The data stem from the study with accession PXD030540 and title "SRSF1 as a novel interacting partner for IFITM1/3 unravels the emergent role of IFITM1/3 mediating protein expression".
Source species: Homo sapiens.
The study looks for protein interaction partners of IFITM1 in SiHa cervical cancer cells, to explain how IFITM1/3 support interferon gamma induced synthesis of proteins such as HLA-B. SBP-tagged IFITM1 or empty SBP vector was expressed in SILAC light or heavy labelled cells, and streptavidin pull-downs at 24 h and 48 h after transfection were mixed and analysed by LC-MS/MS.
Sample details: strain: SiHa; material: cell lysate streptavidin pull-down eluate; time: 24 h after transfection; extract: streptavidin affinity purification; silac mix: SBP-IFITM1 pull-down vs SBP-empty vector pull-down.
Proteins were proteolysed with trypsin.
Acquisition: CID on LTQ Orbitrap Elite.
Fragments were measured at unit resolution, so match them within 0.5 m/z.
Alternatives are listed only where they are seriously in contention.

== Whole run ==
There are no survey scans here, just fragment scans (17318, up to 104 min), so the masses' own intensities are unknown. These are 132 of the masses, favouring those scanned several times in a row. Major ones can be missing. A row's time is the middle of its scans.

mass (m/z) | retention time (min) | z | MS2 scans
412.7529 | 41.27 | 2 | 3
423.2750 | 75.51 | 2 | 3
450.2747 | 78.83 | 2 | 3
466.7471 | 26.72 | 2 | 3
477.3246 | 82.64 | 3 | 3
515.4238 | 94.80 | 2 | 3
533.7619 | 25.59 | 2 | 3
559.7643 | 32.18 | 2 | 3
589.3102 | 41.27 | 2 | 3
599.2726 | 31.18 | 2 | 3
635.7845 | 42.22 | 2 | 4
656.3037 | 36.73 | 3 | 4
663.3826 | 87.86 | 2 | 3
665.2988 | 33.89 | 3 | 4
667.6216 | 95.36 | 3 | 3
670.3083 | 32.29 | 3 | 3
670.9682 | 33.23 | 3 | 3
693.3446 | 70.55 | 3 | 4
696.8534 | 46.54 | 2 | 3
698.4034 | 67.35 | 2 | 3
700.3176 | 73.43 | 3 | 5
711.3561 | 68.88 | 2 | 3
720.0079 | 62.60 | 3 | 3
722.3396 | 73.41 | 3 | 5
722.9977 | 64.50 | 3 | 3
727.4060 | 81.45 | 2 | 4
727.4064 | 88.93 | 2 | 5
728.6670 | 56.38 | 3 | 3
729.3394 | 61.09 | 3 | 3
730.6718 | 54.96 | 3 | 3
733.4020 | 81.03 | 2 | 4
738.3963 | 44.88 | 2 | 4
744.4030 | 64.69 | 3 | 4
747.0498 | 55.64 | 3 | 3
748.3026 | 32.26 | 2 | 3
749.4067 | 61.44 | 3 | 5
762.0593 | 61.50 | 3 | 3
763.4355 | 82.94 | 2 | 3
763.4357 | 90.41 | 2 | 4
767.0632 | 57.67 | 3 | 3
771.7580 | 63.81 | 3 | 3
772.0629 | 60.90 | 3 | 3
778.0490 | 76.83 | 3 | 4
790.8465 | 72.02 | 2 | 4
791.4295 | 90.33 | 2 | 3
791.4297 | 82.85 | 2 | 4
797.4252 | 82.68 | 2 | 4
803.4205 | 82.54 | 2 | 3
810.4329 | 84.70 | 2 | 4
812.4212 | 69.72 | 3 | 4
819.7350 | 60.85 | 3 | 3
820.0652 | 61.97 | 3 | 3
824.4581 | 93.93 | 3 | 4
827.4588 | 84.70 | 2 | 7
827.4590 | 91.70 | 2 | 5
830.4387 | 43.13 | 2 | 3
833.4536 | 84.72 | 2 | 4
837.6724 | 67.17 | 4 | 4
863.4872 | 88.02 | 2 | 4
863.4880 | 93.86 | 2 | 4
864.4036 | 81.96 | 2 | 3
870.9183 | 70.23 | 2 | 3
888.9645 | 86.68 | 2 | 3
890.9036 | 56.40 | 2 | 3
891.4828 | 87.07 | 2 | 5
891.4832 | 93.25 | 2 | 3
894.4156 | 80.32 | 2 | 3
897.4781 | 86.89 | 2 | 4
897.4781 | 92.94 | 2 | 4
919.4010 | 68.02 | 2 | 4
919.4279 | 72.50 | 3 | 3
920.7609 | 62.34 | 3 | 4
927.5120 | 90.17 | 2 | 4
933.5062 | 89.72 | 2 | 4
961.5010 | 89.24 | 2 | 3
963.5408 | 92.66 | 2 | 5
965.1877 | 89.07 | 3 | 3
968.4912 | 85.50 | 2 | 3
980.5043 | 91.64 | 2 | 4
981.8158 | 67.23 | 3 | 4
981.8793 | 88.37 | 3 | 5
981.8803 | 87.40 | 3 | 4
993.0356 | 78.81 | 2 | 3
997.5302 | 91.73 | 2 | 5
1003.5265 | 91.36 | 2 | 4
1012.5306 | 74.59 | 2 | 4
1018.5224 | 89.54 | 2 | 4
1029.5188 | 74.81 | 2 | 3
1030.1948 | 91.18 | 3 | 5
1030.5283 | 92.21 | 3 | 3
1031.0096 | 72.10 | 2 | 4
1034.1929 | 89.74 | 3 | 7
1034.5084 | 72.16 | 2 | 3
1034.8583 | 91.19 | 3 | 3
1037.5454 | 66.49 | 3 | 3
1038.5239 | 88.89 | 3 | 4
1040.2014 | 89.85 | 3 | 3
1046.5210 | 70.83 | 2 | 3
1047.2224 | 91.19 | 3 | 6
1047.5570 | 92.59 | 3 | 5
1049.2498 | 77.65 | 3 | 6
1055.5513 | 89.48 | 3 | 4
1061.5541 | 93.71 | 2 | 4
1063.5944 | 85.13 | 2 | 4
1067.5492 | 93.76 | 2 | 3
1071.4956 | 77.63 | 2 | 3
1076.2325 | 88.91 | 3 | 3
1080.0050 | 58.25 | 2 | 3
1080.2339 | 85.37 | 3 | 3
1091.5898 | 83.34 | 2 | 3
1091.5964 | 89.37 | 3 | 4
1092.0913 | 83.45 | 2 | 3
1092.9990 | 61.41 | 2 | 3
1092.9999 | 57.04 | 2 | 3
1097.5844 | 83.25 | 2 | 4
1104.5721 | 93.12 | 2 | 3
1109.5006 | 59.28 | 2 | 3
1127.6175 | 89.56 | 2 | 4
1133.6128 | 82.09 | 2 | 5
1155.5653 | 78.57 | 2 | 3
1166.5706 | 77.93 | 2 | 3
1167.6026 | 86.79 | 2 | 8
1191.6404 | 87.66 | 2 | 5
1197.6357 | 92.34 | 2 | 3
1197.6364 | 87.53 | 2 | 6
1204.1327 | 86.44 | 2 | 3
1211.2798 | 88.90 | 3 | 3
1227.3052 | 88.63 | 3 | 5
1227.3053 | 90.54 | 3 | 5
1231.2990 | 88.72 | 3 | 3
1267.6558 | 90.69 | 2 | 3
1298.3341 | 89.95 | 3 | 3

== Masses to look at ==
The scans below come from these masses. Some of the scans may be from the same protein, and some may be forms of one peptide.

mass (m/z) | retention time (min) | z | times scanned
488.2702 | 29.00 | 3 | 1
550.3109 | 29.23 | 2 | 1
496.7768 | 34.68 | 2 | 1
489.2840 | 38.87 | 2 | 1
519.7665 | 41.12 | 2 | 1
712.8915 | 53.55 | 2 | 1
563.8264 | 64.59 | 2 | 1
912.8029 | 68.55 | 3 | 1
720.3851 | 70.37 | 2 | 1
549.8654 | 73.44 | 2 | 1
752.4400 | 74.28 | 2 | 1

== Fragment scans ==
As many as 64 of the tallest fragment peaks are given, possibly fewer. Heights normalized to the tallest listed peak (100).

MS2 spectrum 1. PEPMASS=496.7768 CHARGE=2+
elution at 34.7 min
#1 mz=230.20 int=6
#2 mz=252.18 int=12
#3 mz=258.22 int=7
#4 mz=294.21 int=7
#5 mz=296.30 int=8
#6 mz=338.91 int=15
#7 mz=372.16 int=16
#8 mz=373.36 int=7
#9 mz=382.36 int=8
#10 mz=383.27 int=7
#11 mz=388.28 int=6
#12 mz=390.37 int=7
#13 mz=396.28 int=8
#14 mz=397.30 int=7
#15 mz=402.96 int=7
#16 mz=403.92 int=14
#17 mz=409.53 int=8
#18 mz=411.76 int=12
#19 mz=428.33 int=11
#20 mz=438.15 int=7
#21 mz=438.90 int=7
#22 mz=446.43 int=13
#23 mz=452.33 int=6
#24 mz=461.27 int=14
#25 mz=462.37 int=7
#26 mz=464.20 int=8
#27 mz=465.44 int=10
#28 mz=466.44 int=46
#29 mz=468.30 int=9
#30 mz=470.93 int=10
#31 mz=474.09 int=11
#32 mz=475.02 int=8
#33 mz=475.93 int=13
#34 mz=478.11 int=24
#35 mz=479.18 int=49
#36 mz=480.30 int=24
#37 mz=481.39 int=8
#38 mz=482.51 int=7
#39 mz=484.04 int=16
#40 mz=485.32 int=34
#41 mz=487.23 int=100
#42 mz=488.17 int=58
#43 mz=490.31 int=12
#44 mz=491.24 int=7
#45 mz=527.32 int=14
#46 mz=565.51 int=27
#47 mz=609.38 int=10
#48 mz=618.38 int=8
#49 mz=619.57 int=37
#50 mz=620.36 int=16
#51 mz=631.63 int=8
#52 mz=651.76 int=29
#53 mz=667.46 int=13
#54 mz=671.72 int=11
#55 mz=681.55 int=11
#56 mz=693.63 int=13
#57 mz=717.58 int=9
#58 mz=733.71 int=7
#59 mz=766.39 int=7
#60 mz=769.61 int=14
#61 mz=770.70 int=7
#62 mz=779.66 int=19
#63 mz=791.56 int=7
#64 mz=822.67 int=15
Proposed peptides:
1. VAEQVGIDR(+6) - 99%
From: Phosphatidylinositol-binding clathrin assembly protein (PICALM, Q13492)
Marked peaks:
296.30 → y(2)
409.53 → y(3)
428.33 → b(4)
466.44 → y(4)
527.32 → b(5)
565.51 → y(5)
693.63 → y(6)
822.67 → y(7)

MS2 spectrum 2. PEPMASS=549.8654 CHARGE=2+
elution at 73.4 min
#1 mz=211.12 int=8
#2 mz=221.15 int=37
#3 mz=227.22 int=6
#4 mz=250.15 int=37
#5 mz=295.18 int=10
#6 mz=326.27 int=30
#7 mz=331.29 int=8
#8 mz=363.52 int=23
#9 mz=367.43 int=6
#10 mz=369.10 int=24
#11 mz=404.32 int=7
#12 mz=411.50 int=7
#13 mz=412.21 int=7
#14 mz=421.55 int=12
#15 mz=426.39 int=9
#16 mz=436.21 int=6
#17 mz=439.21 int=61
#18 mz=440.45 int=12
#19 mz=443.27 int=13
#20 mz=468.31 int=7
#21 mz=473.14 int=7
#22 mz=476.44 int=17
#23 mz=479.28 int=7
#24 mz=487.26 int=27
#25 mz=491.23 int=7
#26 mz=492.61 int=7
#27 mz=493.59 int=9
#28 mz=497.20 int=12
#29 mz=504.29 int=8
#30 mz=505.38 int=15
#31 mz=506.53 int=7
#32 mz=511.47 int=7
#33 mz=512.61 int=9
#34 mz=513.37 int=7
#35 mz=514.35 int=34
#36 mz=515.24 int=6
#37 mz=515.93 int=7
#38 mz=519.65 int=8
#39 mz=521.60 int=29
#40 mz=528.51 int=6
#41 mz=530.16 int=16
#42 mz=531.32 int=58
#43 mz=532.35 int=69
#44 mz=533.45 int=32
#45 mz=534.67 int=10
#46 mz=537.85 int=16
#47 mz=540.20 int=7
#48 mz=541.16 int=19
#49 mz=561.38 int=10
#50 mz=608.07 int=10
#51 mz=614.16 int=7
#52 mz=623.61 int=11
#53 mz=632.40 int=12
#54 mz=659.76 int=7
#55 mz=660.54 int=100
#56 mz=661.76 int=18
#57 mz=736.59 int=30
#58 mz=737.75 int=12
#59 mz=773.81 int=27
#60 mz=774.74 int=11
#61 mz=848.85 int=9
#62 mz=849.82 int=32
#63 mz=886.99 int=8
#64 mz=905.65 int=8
Proposed peptides:
1. DPLLLAIIPK(+6) - 99%
From: Exportin-5 (XPO5, Q9HAV4)
Marked peaks:
250.15 → y(2)
326.27 → b(3)
363.52 → y(3)
411.50 → a(4)
439.21 → b(4)
476.44 → y(4)
492.61 → y(9)^2
541.16 → p-H2O^2
623.61 → b(6)
660.54 → y(6)
736.59 → b(7)
737.75 → b(7) isotope
773.81 → y(7)
774.74 → y(7) isotope
849.82 → b(8)

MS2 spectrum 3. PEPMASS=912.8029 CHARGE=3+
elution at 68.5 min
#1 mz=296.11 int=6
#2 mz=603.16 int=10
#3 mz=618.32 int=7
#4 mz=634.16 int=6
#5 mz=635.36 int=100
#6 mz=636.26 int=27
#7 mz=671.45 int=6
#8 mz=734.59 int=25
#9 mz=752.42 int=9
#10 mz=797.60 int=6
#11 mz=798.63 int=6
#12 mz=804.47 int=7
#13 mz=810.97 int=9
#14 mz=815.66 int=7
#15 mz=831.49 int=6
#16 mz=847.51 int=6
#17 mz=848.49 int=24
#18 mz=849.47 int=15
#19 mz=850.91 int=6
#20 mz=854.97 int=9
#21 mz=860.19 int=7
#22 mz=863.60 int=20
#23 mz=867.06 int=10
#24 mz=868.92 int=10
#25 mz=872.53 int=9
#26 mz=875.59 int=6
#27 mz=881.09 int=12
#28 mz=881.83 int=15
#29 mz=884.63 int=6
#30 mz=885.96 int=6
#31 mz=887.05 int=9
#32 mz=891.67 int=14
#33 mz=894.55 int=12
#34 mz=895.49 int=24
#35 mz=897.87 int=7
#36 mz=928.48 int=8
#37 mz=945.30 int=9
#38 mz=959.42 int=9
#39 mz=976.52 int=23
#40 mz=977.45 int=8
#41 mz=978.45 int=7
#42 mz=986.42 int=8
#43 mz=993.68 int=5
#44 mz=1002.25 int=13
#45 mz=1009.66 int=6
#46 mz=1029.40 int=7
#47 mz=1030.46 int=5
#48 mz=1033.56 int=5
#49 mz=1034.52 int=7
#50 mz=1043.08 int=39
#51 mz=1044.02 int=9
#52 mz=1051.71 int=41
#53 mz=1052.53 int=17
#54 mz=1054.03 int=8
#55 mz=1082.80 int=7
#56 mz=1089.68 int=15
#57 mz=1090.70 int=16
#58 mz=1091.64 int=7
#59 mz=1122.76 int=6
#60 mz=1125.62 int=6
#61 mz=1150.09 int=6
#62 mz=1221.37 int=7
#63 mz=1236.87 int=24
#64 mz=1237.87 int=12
Proposed peptides:
1. EK(+6)PYFPIPEEYTFIQNVPLEDR(+6) - 99%
From: Heterogeneous nuclear ribonucleoprotein U (HNRNPU, Q00839)
Marked peaks:
296.11 → y(2)
635.36 → y(5)
636.26 → y(5) isotope
671.45 → b(5)
734.59 → y(6)
831.49 → y(7)-NH3
848.49 → y(7)
849.47 → y(7) isotope
863.60 → b(7)-H2O
881.09 → b(14)^2
928.48 → y(15)^2
945.30 → b(15)^2
976.52 → y(8)
977.45 → y(8) isotope
1002.25 → b(16)^2
1033.56 → y(17)^2
1051.71 → b(17)^2
1089.68 → y(9)
1090.70 → b(9)-NH3
1091.64 → b(9)-NH3 isotope
1221.37 → b(20)^2
1236.87 → y(10) or b(10)

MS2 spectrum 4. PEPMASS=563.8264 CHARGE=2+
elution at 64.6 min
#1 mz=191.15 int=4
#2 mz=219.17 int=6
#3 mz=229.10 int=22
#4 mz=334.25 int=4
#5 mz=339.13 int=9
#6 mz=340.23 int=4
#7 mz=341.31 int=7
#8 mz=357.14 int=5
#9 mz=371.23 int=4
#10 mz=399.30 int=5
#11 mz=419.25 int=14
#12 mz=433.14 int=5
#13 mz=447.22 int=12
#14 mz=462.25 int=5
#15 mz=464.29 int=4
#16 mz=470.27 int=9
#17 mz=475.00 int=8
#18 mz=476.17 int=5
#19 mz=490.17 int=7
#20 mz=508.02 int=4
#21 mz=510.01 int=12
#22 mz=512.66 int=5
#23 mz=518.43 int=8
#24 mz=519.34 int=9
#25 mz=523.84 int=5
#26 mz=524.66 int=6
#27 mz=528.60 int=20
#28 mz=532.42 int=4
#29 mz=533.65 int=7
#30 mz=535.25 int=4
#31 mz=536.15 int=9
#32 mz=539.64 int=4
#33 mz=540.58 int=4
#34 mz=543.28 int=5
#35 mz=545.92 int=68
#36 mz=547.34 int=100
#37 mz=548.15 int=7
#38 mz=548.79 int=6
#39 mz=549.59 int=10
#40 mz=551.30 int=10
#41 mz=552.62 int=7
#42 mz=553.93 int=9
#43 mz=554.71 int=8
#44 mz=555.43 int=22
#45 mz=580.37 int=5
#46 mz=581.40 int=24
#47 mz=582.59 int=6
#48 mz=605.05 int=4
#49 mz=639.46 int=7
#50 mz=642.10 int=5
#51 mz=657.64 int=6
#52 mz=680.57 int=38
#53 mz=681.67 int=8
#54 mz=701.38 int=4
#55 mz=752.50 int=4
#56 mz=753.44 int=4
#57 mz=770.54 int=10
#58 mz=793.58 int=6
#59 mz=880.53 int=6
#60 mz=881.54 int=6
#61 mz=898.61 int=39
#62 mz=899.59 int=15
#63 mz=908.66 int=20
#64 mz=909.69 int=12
Proposed peptides:
1. FADIVSILDK(+6) - 95%
From: Ephrin type-A receptor 2 (EPHA2, P29317)
Marked peaks:
191.15 → a(2)
219.17 → b(2)
334.25 → b(3)
419.25 → a(4)
447.22 → b(4)
581.40 → y(5)
582.59 → y(5) isotope
680.57 → y(6)
681.67 → y(6) isotope
793.58 → y(7)
908.66 → y(8)
909.69 → y(8) isotope

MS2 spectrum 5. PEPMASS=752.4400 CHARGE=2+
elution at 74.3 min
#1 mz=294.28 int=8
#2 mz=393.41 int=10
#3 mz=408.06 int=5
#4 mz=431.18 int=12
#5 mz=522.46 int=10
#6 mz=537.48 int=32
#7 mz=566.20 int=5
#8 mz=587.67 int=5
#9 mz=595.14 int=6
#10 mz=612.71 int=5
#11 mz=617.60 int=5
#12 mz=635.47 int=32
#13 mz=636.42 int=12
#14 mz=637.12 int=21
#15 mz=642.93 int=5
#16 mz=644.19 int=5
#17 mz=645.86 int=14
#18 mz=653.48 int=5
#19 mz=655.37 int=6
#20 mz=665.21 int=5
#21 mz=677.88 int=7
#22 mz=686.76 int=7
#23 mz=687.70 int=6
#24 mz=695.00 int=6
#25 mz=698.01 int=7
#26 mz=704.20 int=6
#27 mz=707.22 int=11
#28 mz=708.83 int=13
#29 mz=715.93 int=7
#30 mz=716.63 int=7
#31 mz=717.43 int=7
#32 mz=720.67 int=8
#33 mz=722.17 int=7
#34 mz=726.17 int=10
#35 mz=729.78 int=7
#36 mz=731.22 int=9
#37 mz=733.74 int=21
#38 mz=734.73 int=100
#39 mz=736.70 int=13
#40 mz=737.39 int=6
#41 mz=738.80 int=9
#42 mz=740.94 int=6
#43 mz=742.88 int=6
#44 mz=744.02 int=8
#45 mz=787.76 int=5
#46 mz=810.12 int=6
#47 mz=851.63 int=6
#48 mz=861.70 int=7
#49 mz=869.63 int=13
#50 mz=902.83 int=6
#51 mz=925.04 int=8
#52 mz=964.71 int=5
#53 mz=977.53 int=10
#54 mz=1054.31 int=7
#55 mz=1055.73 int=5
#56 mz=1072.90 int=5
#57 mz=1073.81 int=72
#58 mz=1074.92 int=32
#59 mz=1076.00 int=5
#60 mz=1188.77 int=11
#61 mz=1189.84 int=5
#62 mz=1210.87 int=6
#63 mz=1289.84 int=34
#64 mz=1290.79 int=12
Proposed peptides:
1. LTTDPDLILEVLR(+6) - 99%
From: La-related protein 4 (LARP4, Q71RC2)
Marked peaks:
294.28 → y(2)
393.41 → y(3)
431.18 → b(4)
522.46 → y(4)
537.48 → y(9)^2
595.14 → y(10)^2
617.60 → y(5)-H2O
635.47 → y(5)
636.42 → y(5) isotope
645.86 → y(11)^2
851.63 → b(8)-H2O
861.70 → y(7)
869.63 → b(8)
964.71 → b(9)-H2O
1055.73 → y(9)-H2O
1073.81 → y(9)
1074.92 → y(9) isotope
1188.77 → y(10)
1189.84 → y(10) isotope
1210.87 → b(11)
1289.84 → y(11)
1290.79 → y(11) isotope

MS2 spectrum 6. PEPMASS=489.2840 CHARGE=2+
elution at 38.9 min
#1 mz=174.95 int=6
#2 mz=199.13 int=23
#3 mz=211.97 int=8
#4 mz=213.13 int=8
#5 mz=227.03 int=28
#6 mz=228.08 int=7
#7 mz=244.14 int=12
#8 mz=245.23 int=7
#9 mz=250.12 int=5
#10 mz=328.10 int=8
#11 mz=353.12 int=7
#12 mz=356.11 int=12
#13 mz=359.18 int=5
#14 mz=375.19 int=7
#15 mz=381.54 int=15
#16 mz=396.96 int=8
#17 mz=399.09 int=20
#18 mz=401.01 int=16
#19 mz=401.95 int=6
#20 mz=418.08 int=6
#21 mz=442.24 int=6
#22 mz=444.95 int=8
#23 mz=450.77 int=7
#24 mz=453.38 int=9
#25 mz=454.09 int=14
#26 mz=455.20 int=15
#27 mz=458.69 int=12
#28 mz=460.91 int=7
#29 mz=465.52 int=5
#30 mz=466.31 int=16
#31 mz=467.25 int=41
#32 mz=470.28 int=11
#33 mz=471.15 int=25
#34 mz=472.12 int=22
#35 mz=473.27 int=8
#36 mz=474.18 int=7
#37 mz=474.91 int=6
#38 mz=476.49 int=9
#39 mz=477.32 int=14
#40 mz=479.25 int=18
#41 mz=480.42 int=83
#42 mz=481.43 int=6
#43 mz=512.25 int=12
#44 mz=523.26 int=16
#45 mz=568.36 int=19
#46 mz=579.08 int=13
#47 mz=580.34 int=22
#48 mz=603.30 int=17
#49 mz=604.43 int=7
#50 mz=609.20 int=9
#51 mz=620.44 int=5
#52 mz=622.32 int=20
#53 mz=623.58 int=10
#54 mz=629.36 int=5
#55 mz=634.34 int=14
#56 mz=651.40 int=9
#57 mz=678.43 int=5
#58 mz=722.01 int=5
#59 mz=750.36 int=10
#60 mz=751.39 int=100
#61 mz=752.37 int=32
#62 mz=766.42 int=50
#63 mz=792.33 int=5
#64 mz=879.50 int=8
Proposed peptides:
1. IIEVGDTPK(+6) - 99%
From: Protein transport protein Sec61 subunit alpha isoform 1 (SEC61A1, P61619) (or a close relative)
Marked peaks:
199.13 → a(2)
227.03 → b(2)
250.12 → y(2)
328.10 → a(3)
356.11 → b(3)
455.20 → b(4)
466.31 → y(4)
480.42 → p-H2O^2
512.25 → b(5)
523.26 → y(5)
609.20 → b(6)-H2O
622.32 → y(6)
751.39 → y(7)
752.37 → y(7) isotope

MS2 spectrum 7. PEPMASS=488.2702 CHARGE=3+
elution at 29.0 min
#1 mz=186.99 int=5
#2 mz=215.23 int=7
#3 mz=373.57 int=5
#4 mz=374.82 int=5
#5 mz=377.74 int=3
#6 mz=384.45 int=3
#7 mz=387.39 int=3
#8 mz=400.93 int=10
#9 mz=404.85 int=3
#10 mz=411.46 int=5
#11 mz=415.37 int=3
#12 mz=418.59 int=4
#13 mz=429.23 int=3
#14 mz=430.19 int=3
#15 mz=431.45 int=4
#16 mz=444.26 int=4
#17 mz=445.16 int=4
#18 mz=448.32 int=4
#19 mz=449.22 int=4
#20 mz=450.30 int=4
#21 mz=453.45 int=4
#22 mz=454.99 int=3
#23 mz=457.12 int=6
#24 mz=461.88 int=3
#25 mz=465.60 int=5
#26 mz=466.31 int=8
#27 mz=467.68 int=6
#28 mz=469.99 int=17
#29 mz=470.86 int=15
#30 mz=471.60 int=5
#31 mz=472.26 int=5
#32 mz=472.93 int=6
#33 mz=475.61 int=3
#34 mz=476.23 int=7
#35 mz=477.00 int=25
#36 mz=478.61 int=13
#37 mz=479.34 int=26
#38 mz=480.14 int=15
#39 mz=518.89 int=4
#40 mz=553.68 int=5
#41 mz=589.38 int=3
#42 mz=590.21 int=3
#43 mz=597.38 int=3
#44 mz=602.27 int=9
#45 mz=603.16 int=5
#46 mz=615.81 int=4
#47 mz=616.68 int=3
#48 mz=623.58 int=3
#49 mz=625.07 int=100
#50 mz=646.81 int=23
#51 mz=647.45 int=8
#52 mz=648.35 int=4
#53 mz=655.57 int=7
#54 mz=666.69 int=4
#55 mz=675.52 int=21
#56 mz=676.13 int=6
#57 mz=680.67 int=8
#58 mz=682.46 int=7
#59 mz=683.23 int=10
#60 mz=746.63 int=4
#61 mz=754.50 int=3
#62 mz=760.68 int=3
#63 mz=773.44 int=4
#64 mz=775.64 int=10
Proposed peptides:
1. ITAAQHSVTGSAVSK(+6) - 95%
From: Phosphatidylinositol-binding clathrin assembly protein (PICALM, Q13492)
Marked peaks:
215.23 → b(2)
479.34 → y(5)-H2O
625.07 → y(13)^2
646.81 → b(14)-H2O^2
675.52 → y(14)^2
754.50 → y(8)

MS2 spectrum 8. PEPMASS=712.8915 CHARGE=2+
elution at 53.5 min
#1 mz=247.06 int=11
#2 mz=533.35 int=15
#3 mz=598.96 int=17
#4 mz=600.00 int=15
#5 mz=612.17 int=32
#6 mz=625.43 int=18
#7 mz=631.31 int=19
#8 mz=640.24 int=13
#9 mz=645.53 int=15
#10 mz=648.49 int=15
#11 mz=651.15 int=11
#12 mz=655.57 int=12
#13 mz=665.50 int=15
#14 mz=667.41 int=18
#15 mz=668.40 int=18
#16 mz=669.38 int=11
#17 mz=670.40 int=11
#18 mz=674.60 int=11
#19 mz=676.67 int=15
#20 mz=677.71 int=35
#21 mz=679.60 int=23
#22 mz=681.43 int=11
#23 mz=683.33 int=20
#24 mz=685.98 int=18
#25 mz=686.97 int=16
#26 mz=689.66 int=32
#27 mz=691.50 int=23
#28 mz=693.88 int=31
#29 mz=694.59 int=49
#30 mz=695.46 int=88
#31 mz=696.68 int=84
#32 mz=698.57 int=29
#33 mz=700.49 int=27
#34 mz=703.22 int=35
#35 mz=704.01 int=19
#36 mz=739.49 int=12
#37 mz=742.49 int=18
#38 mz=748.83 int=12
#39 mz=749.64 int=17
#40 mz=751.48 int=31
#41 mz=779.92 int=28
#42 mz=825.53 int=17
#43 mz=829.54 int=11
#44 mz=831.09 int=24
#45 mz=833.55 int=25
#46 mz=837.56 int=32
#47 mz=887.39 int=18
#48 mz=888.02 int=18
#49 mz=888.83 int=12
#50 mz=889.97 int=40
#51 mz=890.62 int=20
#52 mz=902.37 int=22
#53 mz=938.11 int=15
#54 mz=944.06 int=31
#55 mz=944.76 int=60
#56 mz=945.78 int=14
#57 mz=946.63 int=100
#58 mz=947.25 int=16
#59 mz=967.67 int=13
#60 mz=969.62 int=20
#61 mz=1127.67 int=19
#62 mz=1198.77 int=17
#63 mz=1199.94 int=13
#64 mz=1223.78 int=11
Proposed peptides: unknown

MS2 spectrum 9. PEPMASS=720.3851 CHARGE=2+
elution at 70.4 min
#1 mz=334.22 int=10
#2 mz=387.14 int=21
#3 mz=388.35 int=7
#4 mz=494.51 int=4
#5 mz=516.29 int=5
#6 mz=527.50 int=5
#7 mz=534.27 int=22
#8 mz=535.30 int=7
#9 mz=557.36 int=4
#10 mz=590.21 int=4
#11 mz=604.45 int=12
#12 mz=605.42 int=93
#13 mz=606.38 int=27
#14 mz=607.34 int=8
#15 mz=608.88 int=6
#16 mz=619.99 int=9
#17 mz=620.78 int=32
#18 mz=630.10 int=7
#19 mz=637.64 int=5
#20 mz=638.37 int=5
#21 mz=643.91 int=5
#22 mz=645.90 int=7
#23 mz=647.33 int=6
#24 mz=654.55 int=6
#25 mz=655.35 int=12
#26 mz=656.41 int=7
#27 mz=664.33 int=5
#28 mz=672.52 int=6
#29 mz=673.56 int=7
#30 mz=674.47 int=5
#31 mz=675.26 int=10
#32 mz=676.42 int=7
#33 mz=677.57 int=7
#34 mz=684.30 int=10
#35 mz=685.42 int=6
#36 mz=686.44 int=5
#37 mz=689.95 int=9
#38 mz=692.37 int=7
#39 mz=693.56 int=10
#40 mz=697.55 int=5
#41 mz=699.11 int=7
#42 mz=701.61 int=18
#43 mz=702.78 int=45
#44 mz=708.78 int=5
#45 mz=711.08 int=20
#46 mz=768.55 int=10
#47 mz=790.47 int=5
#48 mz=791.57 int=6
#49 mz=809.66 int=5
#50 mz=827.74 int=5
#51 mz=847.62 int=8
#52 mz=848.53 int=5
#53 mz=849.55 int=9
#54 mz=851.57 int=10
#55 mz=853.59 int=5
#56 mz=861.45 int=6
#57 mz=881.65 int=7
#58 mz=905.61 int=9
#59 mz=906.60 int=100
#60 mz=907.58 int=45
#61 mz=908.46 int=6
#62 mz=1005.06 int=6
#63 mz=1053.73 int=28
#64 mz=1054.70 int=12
Proposed peptides:
1. SLWFPSDLAELR(+6) - 99%
From: Transmembrane protein 41A (TMEM41A, Q96HV5)
Marked peaks:
387.14 → b(3)
516.29 → b(4)-H2O
534.27 → b(4)
535.30 → b(4) isotope
620.78 → y(10)^2
791.57 → y(7)-H2O
906.60 → y(8)
907.58 → y(8) isotope
1053.73 → y(9)
1054.70 → y(9) isotope

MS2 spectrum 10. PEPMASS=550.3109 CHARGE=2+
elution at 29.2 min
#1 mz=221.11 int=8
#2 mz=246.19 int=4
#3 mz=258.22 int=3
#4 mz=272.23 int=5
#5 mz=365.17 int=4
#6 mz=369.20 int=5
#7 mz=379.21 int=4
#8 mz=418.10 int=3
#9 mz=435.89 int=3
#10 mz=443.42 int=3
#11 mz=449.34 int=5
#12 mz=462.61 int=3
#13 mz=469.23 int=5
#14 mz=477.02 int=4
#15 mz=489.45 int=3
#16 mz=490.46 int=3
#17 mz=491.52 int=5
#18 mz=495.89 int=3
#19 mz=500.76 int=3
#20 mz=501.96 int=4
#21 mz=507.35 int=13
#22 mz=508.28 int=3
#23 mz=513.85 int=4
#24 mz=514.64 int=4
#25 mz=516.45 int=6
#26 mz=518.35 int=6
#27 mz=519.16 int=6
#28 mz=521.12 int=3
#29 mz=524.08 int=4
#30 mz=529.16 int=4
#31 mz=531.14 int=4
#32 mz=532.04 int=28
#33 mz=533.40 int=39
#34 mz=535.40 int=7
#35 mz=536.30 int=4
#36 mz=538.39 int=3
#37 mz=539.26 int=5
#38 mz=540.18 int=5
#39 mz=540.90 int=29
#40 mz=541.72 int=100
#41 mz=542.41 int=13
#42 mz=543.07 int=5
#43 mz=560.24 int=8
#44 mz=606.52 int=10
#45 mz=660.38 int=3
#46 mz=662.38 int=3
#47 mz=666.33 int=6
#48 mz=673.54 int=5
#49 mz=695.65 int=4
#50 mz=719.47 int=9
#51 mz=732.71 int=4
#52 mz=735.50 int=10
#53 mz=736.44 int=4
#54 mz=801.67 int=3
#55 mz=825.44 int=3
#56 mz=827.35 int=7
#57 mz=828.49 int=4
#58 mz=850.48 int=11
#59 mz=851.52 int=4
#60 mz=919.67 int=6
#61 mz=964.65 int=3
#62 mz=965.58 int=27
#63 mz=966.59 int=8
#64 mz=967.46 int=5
Proposed peptides:
1. K(+6)DDEVQVVR(+6) - 99%
From: Large ribosomal subunit protein uL24 (RPL26, P61254) (or a close relative)
Marked peaks:
365.17 → b(3)
507.35 → y(4)
508.28 → y(4) isotope
541.72 → p-H2O^2
606.52 → y(5)
735.50 → y(6)
736.44 → y(6) isotope
850.48 → y(7)
851.52 → y(7) isotope
919.67 → b(8)
965.58 → y(8)
966.59 → y(8) isotope

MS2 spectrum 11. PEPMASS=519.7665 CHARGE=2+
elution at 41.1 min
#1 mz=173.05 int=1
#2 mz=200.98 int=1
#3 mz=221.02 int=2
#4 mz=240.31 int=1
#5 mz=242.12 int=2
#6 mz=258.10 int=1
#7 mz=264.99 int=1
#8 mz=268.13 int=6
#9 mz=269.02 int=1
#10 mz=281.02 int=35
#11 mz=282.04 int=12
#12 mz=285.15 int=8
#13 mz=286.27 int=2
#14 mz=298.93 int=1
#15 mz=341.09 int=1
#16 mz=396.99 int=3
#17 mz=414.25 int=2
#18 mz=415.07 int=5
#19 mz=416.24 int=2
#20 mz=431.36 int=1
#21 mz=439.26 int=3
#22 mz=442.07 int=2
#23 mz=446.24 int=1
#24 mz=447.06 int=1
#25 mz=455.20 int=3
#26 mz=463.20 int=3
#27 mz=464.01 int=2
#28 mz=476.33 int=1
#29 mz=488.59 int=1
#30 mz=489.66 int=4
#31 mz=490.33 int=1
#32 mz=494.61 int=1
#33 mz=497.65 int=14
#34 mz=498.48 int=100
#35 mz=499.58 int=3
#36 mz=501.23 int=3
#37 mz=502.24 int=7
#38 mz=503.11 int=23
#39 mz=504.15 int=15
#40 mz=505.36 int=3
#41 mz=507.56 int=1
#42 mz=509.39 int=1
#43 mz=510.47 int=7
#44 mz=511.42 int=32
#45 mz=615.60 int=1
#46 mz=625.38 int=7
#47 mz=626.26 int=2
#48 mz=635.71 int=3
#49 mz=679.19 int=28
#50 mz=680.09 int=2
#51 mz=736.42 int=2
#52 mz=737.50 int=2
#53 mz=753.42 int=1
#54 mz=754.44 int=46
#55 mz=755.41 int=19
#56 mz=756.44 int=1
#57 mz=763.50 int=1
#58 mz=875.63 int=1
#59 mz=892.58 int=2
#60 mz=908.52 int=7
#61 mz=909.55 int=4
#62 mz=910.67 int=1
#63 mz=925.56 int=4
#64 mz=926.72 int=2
Proposed peptides:
1. IK(carb)EWYEK - 90%
From: Keratin, type I cytoskeletal 10 (KRT10, P13645) (or a close relative), a common contaminant
Marked peaks:
268.13 → b(2)-NH3
285.15 → b(2)
414.25 → b(3)
439.26 → y(3)
463.20 → y(6)^2
625.38 → y(4)
626.26 → y(4) isotope
754.44 → y(5)
755.41 → y(5) isotope
908.52 → y(6)-NH3
909.55 → y(6)-NH3 isotope
925.56 → y(6)
926.72 → y(6) isotope

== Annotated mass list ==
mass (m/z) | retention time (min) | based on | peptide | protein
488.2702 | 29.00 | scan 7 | ITAAQHSVTGSAVSK(+6) | PICALM
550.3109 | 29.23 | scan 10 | K(+6)DDEVQVVR(+6) | RPL26 (or a close relative)
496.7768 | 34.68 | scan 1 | VAEQVGIDR(+6) | PICALM
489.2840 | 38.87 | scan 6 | IIEVGDTPK(+6) | SEC61A1 (or a close relative)
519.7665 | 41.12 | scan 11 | IK(carb)EWYEK | KRT10 (or a close relative), a contaminant
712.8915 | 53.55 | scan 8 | unknown | -
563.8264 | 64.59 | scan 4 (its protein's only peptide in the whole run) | FADIVSILDK(+6) | EPHA2 (rests on one peptide)
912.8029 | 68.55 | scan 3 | EK(+6)PYFPIPEEYTFIQNVPLEDR(+6) | HNRNPU
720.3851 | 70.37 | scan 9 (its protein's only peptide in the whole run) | SLWFPSDLAELR(+6) | TMEM41A (rests on one peptide)
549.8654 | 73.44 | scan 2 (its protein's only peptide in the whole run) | DPLLLAIIPK(+6) | XPO5 (rests on one peptide)
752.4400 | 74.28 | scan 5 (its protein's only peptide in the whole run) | LTTDPDLILEVLR(+6) | LARP4 (rests on one peptide)

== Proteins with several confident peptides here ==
- Scans 1 and 7: 2 peptides of Phosphatidylinositol-binding clathrin assembly protein (PICALM, Q13492). These scans cover residues 10-24 and 253-261 of its 652 residues.